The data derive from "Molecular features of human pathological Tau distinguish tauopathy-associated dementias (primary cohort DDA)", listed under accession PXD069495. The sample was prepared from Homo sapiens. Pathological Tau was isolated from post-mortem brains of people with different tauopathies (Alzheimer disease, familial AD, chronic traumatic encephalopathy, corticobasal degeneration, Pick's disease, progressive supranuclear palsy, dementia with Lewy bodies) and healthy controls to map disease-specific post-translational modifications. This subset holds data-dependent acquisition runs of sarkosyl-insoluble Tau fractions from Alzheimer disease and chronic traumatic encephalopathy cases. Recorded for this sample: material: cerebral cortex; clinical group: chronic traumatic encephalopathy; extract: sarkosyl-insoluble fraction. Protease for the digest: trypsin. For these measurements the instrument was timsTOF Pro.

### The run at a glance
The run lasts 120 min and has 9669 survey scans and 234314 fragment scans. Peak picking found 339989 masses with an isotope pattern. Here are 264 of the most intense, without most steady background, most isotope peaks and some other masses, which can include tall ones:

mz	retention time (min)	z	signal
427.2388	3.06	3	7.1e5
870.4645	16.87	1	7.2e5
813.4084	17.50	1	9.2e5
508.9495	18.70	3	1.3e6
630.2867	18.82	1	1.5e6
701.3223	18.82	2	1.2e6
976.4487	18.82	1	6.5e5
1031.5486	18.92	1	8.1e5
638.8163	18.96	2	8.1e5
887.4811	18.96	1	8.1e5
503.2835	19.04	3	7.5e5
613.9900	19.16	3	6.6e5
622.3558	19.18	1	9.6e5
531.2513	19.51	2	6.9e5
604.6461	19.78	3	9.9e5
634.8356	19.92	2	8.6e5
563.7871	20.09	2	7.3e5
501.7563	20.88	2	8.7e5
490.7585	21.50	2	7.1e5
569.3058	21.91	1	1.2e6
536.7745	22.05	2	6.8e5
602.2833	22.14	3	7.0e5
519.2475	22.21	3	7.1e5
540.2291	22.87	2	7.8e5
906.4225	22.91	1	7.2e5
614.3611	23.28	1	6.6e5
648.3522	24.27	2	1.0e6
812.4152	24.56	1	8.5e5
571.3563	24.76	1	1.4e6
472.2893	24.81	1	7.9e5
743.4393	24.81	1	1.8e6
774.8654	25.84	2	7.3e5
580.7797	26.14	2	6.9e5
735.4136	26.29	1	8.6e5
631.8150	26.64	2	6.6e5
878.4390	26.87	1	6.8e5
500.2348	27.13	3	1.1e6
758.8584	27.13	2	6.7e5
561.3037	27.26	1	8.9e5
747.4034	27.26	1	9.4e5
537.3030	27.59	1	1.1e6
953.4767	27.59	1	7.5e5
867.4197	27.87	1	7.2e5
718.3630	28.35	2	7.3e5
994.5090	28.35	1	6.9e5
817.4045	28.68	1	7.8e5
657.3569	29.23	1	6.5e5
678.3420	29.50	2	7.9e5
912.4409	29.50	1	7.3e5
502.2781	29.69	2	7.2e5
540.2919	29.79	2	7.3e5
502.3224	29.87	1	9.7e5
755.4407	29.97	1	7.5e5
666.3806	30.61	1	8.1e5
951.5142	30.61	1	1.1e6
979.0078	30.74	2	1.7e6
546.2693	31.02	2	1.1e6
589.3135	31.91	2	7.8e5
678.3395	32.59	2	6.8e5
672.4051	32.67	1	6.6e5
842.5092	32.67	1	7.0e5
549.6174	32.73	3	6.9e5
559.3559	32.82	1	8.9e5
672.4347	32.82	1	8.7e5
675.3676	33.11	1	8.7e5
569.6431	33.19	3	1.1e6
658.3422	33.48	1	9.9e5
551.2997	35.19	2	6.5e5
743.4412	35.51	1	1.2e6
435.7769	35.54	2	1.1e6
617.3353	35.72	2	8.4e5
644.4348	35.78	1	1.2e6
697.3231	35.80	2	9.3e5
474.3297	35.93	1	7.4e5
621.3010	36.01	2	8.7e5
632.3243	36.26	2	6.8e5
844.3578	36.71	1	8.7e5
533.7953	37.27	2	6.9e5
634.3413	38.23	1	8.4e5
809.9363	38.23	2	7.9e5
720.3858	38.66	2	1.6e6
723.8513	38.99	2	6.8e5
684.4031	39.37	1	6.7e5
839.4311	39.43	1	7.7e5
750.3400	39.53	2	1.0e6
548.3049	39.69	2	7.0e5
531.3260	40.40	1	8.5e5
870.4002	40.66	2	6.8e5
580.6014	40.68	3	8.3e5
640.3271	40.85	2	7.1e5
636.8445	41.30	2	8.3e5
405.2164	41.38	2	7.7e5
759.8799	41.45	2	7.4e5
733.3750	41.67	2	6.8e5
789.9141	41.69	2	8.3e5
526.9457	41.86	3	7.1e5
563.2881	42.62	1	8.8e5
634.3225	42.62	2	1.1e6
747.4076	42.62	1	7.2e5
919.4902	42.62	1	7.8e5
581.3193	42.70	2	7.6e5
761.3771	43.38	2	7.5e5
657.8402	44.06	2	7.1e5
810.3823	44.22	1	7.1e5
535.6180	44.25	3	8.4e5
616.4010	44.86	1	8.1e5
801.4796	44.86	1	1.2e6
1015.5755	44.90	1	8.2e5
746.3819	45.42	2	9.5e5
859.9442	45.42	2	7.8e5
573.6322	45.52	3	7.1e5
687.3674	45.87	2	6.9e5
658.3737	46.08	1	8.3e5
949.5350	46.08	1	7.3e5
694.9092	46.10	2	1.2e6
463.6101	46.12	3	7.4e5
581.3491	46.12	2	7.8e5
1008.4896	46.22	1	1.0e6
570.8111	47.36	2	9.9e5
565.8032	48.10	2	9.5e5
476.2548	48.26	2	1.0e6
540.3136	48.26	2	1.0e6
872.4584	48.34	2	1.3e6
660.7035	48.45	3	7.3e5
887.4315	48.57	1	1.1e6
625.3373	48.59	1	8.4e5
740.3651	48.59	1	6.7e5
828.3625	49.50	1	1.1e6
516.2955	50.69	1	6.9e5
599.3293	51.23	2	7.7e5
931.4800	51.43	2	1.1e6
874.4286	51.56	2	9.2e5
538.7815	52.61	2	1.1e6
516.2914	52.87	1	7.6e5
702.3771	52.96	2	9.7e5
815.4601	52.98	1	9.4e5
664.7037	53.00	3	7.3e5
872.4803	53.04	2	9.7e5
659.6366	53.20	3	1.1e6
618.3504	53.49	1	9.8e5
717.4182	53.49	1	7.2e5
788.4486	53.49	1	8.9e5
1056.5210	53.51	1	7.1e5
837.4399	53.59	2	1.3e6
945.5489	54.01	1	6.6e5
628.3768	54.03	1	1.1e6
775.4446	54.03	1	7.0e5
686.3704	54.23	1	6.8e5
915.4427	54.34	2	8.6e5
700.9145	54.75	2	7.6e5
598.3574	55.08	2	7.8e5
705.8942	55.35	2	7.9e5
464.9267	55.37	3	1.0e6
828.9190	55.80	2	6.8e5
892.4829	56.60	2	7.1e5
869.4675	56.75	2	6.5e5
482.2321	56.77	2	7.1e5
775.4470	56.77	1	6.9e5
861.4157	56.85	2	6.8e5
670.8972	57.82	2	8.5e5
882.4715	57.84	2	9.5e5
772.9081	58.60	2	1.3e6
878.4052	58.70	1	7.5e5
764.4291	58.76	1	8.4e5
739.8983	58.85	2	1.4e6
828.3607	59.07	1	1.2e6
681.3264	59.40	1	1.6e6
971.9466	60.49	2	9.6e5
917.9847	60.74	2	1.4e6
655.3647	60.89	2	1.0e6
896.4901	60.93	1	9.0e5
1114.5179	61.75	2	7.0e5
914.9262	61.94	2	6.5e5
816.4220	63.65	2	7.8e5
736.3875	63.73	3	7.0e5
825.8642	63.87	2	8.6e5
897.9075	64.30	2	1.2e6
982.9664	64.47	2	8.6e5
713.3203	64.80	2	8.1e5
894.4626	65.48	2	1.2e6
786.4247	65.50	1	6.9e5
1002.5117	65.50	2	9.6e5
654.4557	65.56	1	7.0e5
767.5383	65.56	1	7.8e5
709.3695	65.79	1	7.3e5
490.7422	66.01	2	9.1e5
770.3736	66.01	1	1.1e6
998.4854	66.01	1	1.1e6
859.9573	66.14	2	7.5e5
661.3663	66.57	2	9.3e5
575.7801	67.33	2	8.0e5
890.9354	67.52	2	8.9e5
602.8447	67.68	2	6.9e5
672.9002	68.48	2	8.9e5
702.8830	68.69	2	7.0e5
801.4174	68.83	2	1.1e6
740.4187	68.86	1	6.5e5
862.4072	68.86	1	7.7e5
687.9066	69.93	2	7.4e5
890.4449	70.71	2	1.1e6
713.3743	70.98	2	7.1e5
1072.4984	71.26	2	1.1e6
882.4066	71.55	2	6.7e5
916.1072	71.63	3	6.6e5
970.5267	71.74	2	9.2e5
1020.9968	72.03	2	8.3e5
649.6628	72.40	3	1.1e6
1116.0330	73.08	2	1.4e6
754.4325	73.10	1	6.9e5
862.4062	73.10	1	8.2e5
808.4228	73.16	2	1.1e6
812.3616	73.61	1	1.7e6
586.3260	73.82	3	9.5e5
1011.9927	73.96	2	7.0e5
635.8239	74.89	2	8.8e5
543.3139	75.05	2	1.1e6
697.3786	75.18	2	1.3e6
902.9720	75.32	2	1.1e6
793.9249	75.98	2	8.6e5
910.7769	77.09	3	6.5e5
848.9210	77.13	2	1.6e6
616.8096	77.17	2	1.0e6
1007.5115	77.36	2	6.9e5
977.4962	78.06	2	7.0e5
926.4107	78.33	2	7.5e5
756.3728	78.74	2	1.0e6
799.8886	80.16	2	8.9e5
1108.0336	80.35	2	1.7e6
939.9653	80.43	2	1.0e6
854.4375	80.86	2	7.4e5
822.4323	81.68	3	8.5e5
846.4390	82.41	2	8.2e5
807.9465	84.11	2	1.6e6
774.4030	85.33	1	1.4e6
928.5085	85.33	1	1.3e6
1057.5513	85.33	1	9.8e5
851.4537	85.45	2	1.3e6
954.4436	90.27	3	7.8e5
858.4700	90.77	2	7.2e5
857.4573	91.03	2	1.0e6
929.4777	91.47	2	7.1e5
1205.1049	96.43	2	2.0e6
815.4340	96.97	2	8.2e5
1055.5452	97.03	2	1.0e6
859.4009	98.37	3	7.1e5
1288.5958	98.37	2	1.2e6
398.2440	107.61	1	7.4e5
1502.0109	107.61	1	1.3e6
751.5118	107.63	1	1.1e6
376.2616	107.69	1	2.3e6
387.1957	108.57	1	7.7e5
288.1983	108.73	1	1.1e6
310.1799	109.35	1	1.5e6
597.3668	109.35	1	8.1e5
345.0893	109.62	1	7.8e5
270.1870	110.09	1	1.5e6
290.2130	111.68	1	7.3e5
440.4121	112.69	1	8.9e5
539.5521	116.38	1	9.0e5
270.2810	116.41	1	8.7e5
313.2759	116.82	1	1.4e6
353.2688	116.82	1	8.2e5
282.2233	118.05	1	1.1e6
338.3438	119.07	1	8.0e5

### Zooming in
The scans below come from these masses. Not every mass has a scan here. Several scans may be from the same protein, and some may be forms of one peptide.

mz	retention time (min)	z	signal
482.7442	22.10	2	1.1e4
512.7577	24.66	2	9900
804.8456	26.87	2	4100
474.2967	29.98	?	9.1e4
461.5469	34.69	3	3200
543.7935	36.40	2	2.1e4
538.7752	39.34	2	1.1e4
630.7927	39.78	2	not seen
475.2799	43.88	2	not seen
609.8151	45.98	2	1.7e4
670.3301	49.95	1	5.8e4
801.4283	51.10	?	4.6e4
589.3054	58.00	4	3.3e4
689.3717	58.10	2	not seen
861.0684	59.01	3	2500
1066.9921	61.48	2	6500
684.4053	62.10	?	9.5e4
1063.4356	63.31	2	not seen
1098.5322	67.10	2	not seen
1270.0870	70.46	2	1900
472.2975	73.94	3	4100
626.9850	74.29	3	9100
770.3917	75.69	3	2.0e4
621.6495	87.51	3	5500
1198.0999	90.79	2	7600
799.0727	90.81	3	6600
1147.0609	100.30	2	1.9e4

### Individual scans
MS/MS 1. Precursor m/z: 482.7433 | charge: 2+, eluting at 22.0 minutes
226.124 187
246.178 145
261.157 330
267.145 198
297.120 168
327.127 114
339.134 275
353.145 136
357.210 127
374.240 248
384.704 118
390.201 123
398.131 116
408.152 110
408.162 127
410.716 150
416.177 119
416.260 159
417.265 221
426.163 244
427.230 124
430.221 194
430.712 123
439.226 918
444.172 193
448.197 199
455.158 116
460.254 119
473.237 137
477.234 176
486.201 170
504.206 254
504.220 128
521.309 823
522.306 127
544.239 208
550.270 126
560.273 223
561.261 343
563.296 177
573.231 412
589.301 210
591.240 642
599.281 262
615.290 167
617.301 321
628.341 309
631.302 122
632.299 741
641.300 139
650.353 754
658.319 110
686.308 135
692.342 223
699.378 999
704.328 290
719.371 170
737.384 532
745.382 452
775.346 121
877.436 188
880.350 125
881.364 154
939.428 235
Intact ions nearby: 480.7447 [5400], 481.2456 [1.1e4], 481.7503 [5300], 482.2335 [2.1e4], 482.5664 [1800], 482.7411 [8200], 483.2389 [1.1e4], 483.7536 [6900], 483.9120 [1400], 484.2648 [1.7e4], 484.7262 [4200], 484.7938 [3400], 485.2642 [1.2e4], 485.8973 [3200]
Shortlist: {"SGT[-18.0106]SEFLNK": 0.80, "something unlisted": 0.20}
Protein: Endoplasmin (HSP90B1, P14625), if the peptide is right
Peak annotations: y8++ 439.226, y4 521.309, y5 650.353, b6 591.240, y6 737.384, b6-H2O 573.231, y2 261.157, b7 704.328, y3 374.240, b5-H2O 426.163, y8-H2O++ 430.221, b5 444.172, y8 877.436, int. SEFL 477.234, y6-H2O 719.371, b4-H2O 297.120, y7++ 410.716, b7-H2O 686.308, y3-NH3 357.210, int. EFL 390.201, y8-NH3++ 430.712, a5 416.177

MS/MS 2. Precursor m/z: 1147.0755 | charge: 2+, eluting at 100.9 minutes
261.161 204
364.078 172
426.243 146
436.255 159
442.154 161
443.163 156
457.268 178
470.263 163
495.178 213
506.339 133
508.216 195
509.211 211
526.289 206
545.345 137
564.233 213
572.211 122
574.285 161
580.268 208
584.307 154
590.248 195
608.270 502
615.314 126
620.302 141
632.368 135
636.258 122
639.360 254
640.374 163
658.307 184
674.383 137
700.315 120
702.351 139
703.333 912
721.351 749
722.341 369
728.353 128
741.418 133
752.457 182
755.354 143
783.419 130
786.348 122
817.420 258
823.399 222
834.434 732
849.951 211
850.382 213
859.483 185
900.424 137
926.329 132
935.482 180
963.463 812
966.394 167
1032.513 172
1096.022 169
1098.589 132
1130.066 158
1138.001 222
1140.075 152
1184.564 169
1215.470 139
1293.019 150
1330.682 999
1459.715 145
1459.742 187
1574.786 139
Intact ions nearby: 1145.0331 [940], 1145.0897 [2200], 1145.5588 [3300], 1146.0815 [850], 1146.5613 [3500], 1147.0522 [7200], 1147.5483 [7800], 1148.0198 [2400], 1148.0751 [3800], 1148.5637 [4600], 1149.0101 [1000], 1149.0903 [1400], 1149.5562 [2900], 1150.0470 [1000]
Shortlist: {"LLC[+47.9847]ETLLEPGC[+71.0371]QLESLWVK": 0.35, "something unlisted": 0.65}
Protein: Ribonuclease inhibitor (RNH1, P13489), if the peptide is right
Peak annotations: y11 1330.682, b6-H2O 703.333, b8 963.463, b6 721.351, b7 834.434, b5 608.270, int. LC[+47.9847]ET 495.178, a5 580.268, b5-H2O 590.248, a8 935.482, int. ETLL 457.268, y12 1459.715, y4 545.345, y5 632.368

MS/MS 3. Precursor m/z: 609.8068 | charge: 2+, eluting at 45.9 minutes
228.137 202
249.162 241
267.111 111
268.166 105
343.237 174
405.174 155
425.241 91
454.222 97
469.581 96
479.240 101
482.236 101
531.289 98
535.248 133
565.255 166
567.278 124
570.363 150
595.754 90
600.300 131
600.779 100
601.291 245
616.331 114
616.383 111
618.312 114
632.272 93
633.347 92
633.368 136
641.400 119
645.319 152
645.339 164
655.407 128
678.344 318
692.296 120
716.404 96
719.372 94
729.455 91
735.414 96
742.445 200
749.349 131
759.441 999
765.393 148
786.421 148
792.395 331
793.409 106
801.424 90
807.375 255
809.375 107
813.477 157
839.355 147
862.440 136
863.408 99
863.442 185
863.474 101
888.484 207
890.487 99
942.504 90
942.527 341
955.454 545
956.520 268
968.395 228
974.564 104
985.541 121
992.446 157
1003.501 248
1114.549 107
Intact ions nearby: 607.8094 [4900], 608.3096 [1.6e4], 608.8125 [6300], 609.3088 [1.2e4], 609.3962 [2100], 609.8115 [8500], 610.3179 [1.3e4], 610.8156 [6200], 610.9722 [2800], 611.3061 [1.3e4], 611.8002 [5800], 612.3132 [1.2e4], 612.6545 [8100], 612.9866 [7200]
Shortlist: {"LLENMQSDLR": 0.60, "something unlisted": 0.40}
Protein: Protein MON2 homolog (MON2, Q7Z3U7), if the peptide is right
Peak annotations: b5 601.291, y8 992.446, y5-H2O 600.300, y6 749.349, y5 618.312, y7 863.408

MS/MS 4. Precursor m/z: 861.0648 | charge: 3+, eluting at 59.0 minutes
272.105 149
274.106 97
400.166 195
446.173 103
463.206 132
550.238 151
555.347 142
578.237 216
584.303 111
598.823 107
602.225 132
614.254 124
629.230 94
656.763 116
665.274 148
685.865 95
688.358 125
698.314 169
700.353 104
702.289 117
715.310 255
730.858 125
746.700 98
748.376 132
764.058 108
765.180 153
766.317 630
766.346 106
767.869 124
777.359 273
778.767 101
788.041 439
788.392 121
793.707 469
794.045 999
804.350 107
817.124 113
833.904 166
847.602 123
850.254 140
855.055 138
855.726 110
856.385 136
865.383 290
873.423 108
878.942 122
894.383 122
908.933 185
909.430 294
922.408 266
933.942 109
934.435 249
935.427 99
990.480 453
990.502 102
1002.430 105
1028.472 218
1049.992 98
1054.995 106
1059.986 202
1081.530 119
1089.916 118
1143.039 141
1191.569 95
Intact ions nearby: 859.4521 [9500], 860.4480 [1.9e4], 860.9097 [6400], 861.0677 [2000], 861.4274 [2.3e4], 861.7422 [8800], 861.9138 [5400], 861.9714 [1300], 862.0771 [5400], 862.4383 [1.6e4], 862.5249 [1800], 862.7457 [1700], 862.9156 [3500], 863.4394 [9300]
Shortlist: {"DSPC[+71.0371]QLEALKLESC[+71.0371]GVTSDNC[+71.0371]R": 0.99}
Protein: Ribonuclease inhibitor (RNH1, P13489)
Peak annotations: y20+++ iso1 794.045, y6 766.317, y20+++ 793.707, y17++ 990.480, y7 865.383, y13++ 777.359, y8 922.408, b6 715.310, b9 1028.472, y4 578.237, b19++ 1059.986, int. PC[+71.0371]Q 400.166, y14++ 833.904, y5 665.274, precursor-H2O+++ 855.055, y3 463.206, b5 602.225, y11++ 656.763, y16++ 933.942

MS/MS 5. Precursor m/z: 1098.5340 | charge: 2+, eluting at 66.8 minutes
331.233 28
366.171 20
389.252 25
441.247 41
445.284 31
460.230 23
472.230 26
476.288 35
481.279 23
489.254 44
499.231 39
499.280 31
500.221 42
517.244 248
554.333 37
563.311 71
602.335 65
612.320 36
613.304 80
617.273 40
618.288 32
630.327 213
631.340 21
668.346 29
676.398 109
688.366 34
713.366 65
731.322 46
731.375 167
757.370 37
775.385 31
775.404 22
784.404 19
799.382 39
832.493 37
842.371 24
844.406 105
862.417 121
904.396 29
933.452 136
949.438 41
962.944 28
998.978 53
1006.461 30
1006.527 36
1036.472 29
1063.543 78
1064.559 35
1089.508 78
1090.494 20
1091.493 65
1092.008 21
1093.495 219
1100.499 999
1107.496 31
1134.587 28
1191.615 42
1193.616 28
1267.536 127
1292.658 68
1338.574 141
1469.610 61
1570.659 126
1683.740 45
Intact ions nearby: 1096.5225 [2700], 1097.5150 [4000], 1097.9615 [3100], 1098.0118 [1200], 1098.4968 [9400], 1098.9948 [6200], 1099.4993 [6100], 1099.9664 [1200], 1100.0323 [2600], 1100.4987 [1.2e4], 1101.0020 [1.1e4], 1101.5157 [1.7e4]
Shortlist: {"SLQNC[+71.0371]C[+71.0371]LTGAGC[+71.0371]GVLSSTLR": 0.90}
Protein: Ribonuclease inhibitor (RNH1, P13489)
Peak annotations: y6 676.398, y10 1063.543, precursor-H2O++ 1089.508, y5 563.311, y13 1292.658, y12 1191.615, b5 617.273, y8 832.493, y9 1006.527, y4 476.288, b7 904.396, y11 1134.587, y3 389.252

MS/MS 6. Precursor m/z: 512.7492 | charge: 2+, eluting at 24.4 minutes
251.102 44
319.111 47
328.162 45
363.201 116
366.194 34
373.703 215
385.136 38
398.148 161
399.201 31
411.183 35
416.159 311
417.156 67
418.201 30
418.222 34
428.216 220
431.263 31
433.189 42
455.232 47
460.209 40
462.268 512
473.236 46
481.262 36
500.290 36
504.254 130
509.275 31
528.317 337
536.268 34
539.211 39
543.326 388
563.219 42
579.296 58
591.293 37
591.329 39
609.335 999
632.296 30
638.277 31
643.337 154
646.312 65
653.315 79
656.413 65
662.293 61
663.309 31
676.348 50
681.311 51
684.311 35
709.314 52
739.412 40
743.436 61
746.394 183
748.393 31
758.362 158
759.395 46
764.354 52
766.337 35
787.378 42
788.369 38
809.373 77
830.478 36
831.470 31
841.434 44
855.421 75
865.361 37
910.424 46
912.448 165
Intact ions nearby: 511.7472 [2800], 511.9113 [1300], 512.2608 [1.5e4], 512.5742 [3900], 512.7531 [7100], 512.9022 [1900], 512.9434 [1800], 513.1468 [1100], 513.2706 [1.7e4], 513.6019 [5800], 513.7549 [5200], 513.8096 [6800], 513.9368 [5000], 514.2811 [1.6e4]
Shortlist: {"DYHFVTSR": 0.99}
Protein: Disks large homolog 1 (DLG1, Q12959)
Peak annotations: y5 609.335, y4 462.268, b3 416.159, y6++ 373.703, y6 746.394, b3-H2O 398.148, y3 363.201, b5 662.293, y7++ 455.232, a2 251.102, b4 563.219, y5-H2O 591.329
Likely co-fragmented peptide: LGPDDPNVAK (2+, m/z 513.27): y4 431.263, y5 528.317, y6 643.337, b7 709.314, y8 855.421, y9 912.448

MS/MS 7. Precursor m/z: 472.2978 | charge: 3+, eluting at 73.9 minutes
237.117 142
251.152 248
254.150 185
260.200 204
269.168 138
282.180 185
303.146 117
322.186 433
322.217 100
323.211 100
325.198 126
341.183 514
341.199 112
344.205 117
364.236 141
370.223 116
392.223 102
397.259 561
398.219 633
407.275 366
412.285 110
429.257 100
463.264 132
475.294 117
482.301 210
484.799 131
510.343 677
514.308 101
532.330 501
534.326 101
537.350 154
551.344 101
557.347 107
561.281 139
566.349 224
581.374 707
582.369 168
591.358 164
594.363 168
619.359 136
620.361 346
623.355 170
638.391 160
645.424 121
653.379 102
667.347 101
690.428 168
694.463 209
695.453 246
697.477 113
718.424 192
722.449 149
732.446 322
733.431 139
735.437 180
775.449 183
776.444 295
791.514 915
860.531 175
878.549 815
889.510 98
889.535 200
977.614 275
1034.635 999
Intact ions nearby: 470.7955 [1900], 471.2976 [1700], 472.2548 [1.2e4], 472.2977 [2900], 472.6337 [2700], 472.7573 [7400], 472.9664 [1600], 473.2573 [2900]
Shortlist: {"GILPGVSPLALHIK": 0.99}
Protein: Inactive phospholipase C-like protein 1 (PLCL1, Q15111)
Peak annotations: y10 1034.635, y7 791.514, y8 878.549, y5 581.374, y4 510.343, y3 397.259, int. PGVS 341.183, int. ALH 322.186, y9 977.614, y11++ 566.349, y6 694.463, y2 260.200, int. PGV 254.150, int. PLA 282.180, y8-H2O 860.531, b6 537.350, int. LHI 364.236, y11-H2O++ 557.347

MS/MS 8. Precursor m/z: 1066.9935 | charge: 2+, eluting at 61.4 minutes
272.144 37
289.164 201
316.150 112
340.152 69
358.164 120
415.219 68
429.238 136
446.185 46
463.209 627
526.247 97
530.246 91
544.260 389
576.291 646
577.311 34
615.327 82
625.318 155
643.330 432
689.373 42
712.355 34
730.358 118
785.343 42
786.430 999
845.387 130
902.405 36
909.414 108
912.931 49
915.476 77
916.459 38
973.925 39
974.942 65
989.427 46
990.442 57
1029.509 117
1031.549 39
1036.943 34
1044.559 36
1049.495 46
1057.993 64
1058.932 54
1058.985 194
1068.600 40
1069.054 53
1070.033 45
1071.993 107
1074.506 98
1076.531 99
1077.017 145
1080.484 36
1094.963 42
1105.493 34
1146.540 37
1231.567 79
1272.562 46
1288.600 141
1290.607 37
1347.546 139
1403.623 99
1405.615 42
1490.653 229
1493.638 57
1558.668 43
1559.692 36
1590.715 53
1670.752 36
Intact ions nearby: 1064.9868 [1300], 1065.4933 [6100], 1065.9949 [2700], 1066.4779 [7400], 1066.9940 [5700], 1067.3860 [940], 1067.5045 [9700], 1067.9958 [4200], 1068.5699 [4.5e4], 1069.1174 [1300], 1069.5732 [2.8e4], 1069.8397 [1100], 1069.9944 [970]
Shortlist: {"SVELDVSDGSDNEPILC[+71.0371]NR": 0.99}
Protein: Inactive phospholipase C-like protein 1 (PLCL1, Q15111)
Peak annotations: y6 786.430, y4 576.291, y3 463.209, b6 643.330, b5 544.260, y13 1490.653, y2 289.164, b6-H2O 625.318, y11 1288.600, b13 1347.546, b4 429.238, b8 845.387, b7 730.358, y8 1029.509, b3 316.150, y16++ 909.414, y12 1403.623, b5-H2O 526.247, y10 1231.567, y7 915.476, int. LDVS 415.219, precursor-H2O++ 1057.993, b10 989.427, y3-NH3 446.185, y5 689.373, y17++ 973.925, b9 902.405, b16 1670.752, b7-H2O 712.355

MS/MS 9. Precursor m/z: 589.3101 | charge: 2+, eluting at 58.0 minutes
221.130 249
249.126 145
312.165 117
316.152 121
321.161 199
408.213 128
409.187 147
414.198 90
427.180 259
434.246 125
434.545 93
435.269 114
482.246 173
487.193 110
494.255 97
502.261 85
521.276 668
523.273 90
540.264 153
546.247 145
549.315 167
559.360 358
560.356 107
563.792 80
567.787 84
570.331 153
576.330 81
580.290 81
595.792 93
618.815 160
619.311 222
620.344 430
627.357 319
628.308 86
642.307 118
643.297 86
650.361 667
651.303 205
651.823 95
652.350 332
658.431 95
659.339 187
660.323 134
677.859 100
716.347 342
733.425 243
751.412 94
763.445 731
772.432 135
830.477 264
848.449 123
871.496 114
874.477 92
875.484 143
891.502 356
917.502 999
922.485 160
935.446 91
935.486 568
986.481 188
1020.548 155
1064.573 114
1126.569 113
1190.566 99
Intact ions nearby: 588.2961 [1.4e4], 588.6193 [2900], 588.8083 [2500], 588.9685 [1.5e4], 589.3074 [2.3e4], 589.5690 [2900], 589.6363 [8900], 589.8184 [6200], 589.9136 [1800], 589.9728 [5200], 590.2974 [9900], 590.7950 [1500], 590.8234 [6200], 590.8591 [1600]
Shortlist: {"ELSDLVSIC[+71.0371]K": 0.99}
Protein: Inactive phospholipase C-like protein 1 (PLCL1, Q15111)
Peak annotations: y4 521.276, y8 935.486, y5 620.344, b4-H2O 427.180, y6 733.425, y2 321.161, b5-H2O 540.264, y3 434.246, y7 848.449, int. LSD 316.152
Likely co-fragmented peptide: SAEQLTNFLR (2+, m/z 589.81): y3 435.269, y4 549.315, y5 650.361, y6 763.445, y7 891.502, y8 1020.548

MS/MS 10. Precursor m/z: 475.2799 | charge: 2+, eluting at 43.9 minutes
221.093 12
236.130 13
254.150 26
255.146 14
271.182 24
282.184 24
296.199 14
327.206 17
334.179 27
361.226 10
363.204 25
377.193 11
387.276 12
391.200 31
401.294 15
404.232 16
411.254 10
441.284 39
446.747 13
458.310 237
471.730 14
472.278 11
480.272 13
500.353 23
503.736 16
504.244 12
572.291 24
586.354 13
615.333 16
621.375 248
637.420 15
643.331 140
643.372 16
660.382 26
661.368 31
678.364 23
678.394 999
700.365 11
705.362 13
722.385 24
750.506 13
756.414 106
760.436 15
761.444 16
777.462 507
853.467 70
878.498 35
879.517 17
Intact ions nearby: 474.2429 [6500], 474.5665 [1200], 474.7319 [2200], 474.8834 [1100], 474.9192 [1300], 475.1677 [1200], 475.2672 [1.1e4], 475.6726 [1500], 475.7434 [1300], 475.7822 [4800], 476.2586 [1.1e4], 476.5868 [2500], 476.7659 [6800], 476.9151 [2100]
Shortlist: {"ATVGYGILR": 0.99}
Protein: Isoaspartyl peptidase/L-asparaginase (ASRGL1, Q7L266)
Peak annotations: y6 678.394, y7 777.462, y5 621.375, y4 458.310, y4-NH3 441.284, y8 878.498, int. GYGI 391.200, y6-NH3 661.368, int. YGI 334.179, b3-H2O 254.150, y2-NH3 271.182, y3 401.294, y7-NH3 760.436, int. GY 221.093

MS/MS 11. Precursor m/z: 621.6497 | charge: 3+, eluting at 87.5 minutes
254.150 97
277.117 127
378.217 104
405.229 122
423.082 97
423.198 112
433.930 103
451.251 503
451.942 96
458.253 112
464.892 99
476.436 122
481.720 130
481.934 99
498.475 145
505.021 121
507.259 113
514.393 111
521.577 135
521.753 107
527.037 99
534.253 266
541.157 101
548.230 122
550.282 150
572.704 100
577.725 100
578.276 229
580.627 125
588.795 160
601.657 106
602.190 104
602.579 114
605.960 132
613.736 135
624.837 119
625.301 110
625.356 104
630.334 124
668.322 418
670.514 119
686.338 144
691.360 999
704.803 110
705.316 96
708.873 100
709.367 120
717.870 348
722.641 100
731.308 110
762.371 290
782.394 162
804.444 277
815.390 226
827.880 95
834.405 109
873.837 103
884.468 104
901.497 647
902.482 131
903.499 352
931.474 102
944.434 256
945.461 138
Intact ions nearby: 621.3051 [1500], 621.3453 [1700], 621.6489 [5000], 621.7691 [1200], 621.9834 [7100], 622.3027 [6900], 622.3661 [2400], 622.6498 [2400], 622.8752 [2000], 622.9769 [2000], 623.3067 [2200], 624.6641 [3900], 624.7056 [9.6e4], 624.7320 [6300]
Shortlist: {"EAVEKEFEPLLNWMK": 0.99}
Protein: Endoplasmin (HSP90B1, P14625)
Peak annotations: y5 691.360, y7 901.497, y7++ 451.251, b6-H2O 668.322, y11++ 717.870, y6 804.444, int. EKEF 534.253, b8-H2O 944.434, y4 578.276, b7-H2O 815.390, y12++ 782.394, b6 686.338, int. EF 277.117, y11-NH3++ 709.367, y8-NH3++ 507.259, y7-NH3 884.468, y11-H2O++ 708.873

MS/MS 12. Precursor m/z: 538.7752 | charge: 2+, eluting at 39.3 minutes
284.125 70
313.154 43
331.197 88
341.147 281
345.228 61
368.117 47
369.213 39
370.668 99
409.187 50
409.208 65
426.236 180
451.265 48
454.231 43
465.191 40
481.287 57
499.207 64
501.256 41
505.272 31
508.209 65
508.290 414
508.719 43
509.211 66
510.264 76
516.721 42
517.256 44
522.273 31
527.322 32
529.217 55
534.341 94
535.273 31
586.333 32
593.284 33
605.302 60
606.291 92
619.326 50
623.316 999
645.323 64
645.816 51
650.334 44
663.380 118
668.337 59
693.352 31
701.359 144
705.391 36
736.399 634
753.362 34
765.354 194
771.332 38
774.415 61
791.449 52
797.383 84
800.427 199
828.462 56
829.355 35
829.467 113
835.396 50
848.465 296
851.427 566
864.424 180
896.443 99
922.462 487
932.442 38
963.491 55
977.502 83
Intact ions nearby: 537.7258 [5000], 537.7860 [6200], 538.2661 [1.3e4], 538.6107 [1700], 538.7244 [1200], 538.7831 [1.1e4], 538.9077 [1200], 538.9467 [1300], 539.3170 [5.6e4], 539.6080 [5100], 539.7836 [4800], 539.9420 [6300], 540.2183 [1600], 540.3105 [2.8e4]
Shortlist: {"GPADIN[+0.9840]GYIR": 0.99}
Protein: Inactive phospholipase C-like protein 1 (PLCL1, Q15111)
Peak annotations: y5 623.316, y6 736.399, y7 851.427, y8 922.462, y4 508.290, b4 341.147, a5 426.236, y5-NH3 606.291, y9++ 510.264, int. PAD 284.125, y3 451.265, a4 313.154, b5 454.231, y9-H2O++ 501.256, b8-H2O 771.332

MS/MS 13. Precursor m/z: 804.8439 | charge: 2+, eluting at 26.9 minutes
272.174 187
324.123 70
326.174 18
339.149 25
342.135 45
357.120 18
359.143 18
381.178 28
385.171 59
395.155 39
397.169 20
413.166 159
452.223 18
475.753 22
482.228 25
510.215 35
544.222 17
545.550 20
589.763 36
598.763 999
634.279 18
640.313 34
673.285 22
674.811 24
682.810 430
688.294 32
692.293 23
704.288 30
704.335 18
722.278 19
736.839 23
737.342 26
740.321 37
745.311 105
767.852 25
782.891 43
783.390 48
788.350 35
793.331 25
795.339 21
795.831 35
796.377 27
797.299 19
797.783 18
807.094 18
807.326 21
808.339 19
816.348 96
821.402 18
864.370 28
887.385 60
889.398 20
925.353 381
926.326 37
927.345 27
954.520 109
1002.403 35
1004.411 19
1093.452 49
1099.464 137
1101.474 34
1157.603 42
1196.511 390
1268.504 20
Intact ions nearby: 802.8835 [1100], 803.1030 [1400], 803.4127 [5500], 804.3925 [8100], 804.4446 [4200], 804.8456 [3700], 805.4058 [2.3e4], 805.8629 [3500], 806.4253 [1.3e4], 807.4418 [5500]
Shortlist: {"EDPAPPDAAGGEDDPR": 0.99}
Protein: Inactive phospholipase C-like protein 1 (PLCL1, Q15111)
Peak annotations: y12++ 598.763, y14++ 682.810, y12 1196.511, y2 272.174, b4 413.166, y11 1099.464, y7 745.311, y8 816.348, b3-H2O 324.123, y9 887.385, a4 385.171, b3 342.135, b4-H2O 395.155, y15++ 740.321, y12-H2O++ 589.763, precursor-H2O++ 795.831, b5 510.215, y10 1002.403, y6 688.294, b7-H2O 704.288, b9 864.370, int. DPAP 381.178, b8 793.331, a5 482.228, y13++ 634.279

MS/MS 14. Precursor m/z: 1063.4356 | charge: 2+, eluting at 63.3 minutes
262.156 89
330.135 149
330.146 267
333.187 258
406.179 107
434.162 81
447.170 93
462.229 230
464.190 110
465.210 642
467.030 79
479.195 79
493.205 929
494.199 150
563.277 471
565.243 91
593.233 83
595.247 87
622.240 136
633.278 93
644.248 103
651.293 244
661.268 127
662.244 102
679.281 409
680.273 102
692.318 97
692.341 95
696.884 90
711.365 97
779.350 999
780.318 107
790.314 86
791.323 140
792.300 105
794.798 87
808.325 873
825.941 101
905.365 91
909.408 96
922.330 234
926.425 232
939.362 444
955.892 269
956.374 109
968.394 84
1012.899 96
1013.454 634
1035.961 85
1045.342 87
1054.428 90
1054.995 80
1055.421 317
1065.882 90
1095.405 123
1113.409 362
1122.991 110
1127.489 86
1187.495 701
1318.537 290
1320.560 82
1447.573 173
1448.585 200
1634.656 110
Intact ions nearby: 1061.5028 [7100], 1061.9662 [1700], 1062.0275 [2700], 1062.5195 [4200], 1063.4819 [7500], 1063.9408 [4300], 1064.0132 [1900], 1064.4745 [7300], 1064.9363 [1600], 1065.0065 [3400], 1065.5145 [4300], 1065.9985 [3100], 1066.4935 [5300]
Shortlist: {"SQNYWEMC[+71.0371]SFSETEASR": 0.99}
Protein: Inactive phospholipase C-like protein 1 (PLCL1, Q15111)
Peak annotations: y7 779.350, b4 493.205, b6 808.325, y10 1187.495, a4 465.210, y9 1013.454, y5 563.277, b7 939.362, b5 679.281, b8 1113.409, y11 1318.537, y15++ 955.892, y3 333.187, b7-NH3 922.330, y8 926.425, y4 462.229, y12 iso1 1448.585, y12 1447.573, b5-H2O 661.268, b8-H2O 1095.405, int. NYW 464.190, y6 692.318, int. WEM 447.170, precursor-H2O++ 1054.428, b6-H2O 790.314, int. NYWE 593.233, int. YWE 479.195

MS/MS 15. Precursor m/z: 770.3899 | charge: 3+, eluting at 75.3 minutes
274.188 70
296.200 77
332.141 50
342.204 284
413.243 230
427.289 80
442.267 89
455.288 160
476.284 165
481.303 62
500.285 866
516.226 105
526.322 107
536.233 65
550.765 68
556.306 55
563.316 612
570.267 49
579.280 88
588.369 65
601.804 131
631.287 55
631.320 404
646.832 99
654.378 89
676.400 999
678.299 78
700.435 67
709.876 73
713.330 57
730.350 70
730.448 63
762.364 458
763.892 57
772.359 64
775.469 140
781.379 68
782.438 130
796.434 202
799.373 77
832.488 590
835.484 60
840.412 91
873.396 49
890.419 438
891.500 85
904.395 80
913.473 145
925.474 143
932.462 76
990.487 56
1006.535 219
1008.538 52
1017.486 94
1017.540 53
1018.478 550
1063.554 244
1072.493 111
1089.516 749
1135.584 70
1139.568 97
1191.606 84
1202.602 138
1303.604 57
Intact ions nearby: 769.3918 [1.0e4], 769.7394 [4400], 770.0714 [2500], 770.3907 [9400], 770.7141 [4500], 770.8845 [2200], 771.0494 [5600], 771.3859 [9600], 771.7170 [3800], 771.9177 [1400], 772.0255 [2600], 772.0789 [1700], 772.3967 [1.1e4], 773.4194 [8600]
Relative to scan 5, the neutral mass is about 113.09 Da heavier. Shared peaks include that scan's y4, y5, y6, y8, y9, y10 and y12. Shifted by that mass: scan 5's b5 to 730.350 (b6 here), b7 to 1017.486 (b8 here).
Shortlist: {"LSLQNC[+71.0371]C[+71.0371]LTGAGC[+71.0371]GVLSSTLR": 0.99}
Protein: Ribonuclease inhibitor (RNH1, P13489)
Peak annotations: y6 676.400, y20-H2O++ 1089.516, y5 563.316, y8 832.488, y10 1063.554, y9 1006.535, y4 476.284, y7 775.469, y13++ 646.832, b8 1017.486, b4 442.267, y12 1191.606, b7 904.395, b3-H2O 296.200, b6 730.350, b12 1303.604, b6-NH3 713.330, b5 556.306

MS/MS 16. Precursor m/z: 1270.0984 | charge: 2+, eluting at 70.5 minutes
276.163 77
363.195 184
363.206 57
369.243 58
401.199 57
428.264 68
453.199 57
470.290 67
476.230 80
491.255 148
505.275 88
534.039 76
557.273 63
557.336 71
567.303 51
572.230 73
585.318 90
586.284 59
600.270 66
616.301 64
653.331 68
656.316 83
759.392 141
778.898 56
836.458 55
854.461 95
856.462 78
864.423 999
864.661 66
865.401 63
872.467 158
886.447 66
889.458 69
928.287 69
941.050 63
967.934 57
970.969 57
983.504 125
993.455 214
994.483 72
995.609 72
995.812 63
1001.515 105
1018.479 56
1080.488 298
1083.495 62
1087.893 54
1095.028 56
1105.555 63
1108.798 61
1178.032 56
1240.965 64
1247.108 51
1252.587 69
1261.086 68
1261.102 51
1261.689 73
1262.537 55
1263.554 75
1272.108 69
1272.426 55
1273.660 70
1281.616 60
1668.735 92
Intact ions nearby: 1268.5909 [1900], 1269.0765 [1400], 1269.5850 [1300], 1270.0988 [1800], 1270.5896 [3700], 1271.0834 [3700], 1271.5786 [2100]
Shortlist: {"AILASESSIETEDLSEPEFQSTR": 0.99}
Protein: KICSTOR complex protein SZT2 (SZT2, Q5T011)
Peak annotations: y7 864.423, y9 1080.488, y8 993.455, y3 363.195, b9 872.467, y4 491.255, b8 759.392, b10-H2O 983.504, b10 1001.515, b9-H2O 854.461, b6 585.318, y2 276.163, b4 369.243, int. LASE 401.199, y21++ 1178.032, precursor-H2O++ 1261.102, b6-H2O 567.303

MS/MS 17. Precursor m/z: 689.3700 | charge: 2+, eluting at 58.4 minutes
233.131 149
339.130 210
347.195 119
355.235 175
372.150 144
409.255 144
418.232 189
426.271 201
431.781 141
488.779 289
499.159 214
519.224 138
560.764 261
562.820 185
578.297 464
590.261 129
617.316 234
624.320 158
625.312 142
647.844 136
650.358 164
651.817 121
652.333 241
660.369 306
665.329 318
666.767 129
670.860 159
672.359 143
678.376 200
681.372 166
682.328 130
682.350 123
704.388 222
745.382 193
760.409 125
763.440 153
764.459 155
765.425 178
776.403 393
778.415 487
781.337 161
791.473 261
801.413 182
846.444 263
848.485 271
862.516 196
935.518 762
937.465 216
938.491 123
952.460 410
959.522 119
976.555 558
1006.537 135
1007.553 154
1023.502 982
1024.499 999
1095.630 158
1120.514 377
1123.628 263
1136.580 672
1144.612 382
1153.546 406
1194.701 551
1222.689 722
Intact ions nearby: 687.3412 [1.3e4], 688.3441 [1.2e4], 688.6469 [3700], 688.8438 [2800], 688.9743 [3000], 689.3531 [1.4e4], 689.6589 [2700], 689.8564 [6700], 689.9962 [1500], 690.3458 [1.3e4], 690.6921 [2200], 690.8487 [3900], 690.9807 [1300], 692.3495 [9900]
Shortlist: {"IQLAC[+71.0371]LSC[+71.0371]GLSK": 0.99}
Protein: Inactive phospholipase C-like protein 1 (PLCL1, Q15111)
Peak annotations: y9 iso1 1024.499, y9 1023.502, y10 1136.580, y7 778.415, y5 578.297, y8 952.460, y6 665.329, b4 426.271, b3 355.235, y7-H2O 760.409

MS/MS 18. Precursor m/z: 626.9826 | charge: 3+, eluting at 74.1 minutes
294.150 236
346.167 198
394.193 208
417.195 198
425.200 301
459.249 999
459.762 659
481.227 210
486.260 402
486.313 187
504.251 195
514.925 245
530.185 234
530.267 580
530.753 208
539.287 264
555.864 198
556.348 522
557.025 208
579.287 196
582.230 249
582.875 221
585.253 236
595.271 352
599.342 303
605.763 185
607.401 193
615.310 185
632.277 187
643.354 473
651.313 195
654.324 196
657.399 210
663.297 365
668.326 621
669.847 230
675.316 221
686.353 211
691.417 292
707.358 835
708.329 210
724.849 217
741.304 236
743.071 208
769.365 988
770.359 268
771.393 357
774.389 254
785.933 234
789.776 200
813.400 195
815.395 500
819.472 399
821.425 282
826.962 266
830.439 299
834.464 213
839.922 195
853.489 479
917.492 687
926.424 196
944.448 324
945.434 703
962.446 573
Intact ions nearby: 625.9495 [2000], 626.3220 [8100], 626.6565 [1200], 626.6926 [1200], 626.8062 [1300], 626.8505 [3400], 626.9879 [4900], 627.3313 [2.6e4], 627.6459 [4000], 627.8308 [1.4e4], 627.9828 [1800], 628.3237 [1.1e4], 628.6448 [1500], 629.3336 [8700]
Against scan 11, this peptide measures about 16.00 Da heavier. Moved by the same mass, divided by the ion's charge: scan 11's y5 to 707.358, y7 to 917.492, y7++ to 459.249.
Shortlist: {"EAVEKEFEPLLNWM[+15.9949]K": 0.90}
Protein: Endoplasmin (HSP90B1, P14625)
Peak annotations: y7++ 459.249, y5 707.358, b8-NH3 945.434, y7 917.492, b6-H2O 668.326, b8 962.446, b7-H2O 815.395, y7-CH4SO 853.489, y5-CH4SO 643.354, int. VEKE 486.260, b8-H2O 944.448, b5-H2O 539.287, y2 294.150, y13++ 839.922

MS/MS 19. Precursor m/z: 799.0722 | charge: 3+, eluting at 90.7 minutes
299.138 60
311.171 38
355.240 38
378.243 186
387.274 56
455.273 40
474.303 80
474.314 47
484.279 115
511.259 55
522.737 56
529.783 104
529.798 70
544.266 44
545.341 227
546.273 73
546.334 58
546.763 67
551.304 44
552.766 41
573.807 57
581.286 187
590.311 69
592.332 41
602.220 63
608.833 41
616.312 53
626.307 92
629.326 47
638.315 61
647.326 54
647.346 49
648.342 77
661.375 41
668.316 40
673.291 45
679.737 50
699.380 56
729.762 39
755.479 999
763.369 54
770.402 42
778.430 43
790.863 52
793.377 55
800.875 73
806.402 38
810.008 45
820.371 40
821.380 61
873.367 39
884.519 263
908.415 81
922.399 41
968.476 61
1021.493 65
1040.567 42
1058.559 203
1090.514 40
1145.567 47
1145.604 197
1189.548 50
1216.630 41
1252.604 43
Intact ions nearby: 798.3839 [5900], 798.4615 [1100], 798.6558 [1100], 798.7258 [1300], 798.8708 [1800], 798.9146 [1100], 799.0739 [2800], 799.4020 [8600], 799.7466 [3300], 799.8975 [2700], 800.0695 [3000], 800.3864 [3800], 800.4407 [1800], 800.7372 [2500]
Shortlist: {"LQLEYC[+71.0371]SLSAASC[+71.0371]EPLASVLR": 0.99}
Protein: Ribonuclease inhibitor (RNH1, P13489)
Peak annotations: y7 755.479, y8 884.519, y5 545.341, y9 1058.559, y10 1145.604, y7++ 378.243, b4 484.279, y9++ 529.783, b7 908.415, y4 474.303, b8 1021.493, b6 821.380, y3 387.274, b5 647.346, b5-H2O 629.326, y9-H2O 1040.567, y11++ 608.833, y11 1216.630, b9-H2O 1090.514, b3 355.240

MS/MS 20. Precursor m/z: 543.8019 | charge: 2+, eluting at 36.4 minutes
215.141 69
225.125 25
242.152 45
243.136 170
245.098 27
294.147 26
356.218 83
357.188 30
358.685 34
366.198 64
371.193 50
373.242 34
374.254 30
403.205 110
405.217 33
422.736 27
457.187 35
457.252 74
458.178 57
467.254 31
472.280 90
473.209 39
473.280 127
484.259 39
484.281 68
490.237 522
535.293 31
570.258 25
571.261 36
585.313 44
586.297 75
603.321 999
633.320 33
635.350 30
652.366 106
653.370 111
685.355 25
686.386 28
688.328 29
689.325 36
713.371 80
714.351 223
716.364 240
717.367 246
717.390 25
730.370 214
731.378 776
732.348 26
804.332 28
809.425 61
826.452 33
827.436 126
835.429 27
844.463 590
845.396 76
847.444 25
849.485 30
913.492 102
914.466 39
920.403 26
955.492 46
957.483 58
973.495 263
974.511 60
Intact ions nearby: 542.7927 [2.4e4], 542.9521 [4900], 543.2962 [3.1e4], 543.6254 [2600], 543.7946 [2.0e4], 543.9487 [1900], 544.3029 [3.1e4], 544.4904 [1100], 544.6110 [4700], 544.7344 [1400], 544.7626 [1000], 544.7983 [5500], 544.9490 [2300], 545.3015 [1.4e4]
Shortlist: {"LELQISNNR": 0.99}
Protein: Ribonuclease inhibitor (RNH1, P13489)
Peak annotations: y5 603.321, y6 731.378, y7 844.463, y4 490.237, y6-NH3 714.351, b2 243.136, y7-NH3 827.436, y3 403.205, b3 356.218, y6-H2O 713.371, y5-NH3 586.297, a2 215.141, b4 484.281, int. ELQ 371.193, y8-H2O 955.492, int. LQ 242.152, y5-H2O 585.313, y4-NH3 473.209, y7-H2O 826.452, b4-NH3 467.254, y6-H2O++ 357.188, y7++ 422.736, b2-H2O 225.125

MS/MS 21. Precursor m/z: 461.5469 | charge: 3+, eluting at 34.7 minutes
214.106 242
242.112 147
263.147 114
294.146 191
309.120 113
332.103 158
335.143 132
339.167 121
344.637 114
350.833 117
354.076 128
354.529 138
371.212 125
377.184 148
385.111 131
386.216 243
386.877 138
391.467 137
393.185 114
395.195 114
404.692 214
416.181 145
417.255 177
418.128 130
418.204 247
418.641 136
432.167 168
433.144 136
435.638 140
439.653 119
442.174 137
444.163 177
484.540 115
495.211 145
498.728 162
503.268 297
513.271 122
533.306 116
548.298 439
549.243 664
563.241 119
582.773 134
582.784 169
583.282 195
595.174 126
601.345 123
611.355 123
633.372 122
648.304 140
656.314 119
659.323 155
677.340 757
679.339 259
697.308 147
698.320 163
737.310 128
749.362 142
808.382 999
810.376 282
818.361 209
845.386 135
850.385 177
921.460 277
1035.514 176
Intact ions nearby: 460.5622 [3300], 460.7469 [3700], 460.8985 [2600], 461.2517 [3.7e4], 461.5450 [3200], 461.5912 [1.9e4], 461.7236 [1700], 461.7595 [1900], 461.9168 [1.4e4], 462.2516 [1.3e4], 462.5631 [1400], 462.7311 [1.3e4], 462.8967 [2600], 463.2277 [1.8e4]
Shortlist: {"SMENIMEMNKR": 0.99}
Protein: Disks large homolog 1 (DLG1, Q12959)
Peak annotations: y6 808.382, y5 677.340, y4 548.298, y7 921.460, y6++ 404.692, y9++ iso1 583.282, y3 417.255, b4-H2O 444.163, y8 1035.514, y9++ 582.784, y5-H2O 659.323, y10++ 648.304

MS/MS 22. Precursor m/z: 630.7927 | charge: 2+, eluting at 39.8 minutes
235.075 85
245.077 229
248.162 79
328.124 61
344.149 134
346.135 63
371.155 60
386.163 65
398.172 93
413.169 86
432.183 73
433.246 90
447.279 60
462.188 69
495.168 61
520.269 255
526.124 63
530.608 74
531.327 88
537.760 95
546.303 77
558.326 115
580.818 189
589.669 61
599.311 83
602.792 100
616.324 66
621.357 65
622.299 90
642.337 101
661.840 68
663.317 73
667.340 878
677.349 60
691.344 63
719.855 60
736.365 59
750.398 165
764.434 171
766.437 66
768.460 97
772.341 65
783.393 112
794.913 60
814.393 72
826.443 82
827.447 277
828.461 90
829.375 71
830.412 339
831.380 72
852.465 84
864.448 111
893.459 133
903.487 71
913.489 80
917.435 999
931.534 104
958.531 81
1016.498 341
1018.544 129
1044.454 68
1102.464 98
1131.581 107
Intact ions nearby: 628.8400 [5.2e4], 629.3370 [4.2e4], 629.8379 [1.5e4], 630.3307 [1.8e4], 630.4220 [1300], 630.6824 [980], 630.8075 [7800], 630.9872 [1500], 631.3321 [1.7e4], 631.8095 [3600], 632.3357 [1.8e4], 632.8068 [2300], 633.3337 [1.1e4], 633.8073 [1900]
Shortlist: {"DEVSYFSANTK": 0.99}
Protein: Inactive phospholipase C-like protein 1 (PLCL1, Q15111)
Peak annotations: y8 917.435, y6 667.340, y9 1016.498, y7 830.412, y5 520.269, b2 245.077, b3 344.149, int. SYF 398.172, y4 433.246, b4-H2O 413.169, y2 248.162

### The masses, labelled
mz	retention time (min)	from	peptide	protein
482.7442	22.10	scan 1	SGT[-18.0106]SEFLNK (uncertain)	HSP90B1, if the peptide is right
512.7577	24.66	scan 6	DYHFVTSR	DLG1
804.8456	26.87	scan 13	EDPAPPDAAGGEDDPR	PLCL1
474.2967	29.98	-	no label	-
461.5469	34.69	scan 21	SMENIMEMNKR	DLG1
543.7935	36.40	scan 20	LELQISNNR	RNH1
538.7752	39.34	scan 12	GPADIN[+0.9840]GYIR	PLCL1
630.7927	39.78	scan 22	DEVSYFSANTK	PLCL1
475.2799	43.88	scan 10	ATVGYGILR	ASRGL1
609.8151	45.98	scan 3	LLENMQSDLR (uncertain)	MON2, if the peptide is right
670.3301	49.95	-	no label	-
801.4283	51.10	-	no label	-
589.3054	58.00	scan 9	ELSDLVSIC[+71.0371]K	PLCL1
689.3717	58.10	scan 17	IQLAC[+71.0371]LSC[+71.0371]GLSK	PLCL1
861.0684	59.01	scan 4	DSPC[+71.0371]QLEALKLESC[+71.0371]GVTSDNC[+71.0371]R	RNH1
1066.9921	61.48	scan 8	SVELDVSDGSDNEPILC[+71.0371]NR	PLCL1
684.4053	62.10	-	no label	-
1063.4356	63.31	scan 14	SQNYWEMC[+71.0371]SFSETEASR	PLCL1
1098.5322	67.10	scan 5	SLQNC[+71.0371]C[+71.0371]LTGAGC[+71.0371]GVLSSTLR	RNH1
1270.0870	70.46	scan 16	AILASESSIETEDLSEPEFQSTR	SZT2
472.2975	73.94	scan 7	GILPGVSPLALHIK	PLCL1
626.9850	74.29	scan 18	EAVEKEFEPLLNWM[+15.9949]K	HSP90B1
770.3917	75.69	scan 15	LSLQNC[+71.0371]C[+71.0371]LTGAGC[+71.0371]GVLSSTLR	RNH1
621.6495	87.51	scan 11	EAVEKEFEPLLNWMK	HSP90B1
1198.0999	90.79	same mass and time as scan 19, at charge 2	LQLEYC[+71.0371]SLSAASC[+71.0371]EPLASVLR	RNH1
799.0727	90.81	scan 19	LQLEYC[+71.0371]SLSAASC[+71.0371]EPLASVLR	RNH1
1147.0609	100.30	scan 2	LLC[+47.9847]ETLLEPGC[+71.0371]QLESLWVK (only a guess)	RNH1, if the peptide is right

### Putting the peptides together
- Scans 4, 5, 15, 19 and 20: 5 peptides of Ribonuclease inhibitor (RNH1, P13489). These scans cover residues 90-110, 147-167, 196-217 and 344-352 of its 461 residues. Scan 2 may belong here too.
- Scans 6 and 21: 2 peptides of Disks large homolog 1 (DLG1, Q12959). These scans cover residues 759-766 and 834-844 of its 904 residues.
- Scans 7, 8, 9, 12, 13, 14, 17 and 22: 8 peptides of Inactive phospholipase C-like protein 1 (PLCL1, Q15111). These scans cover residues 9-24, 424-433, 441-459, 584-593, 606-622, 702-726 and 1055-1066 of its 1095 residues.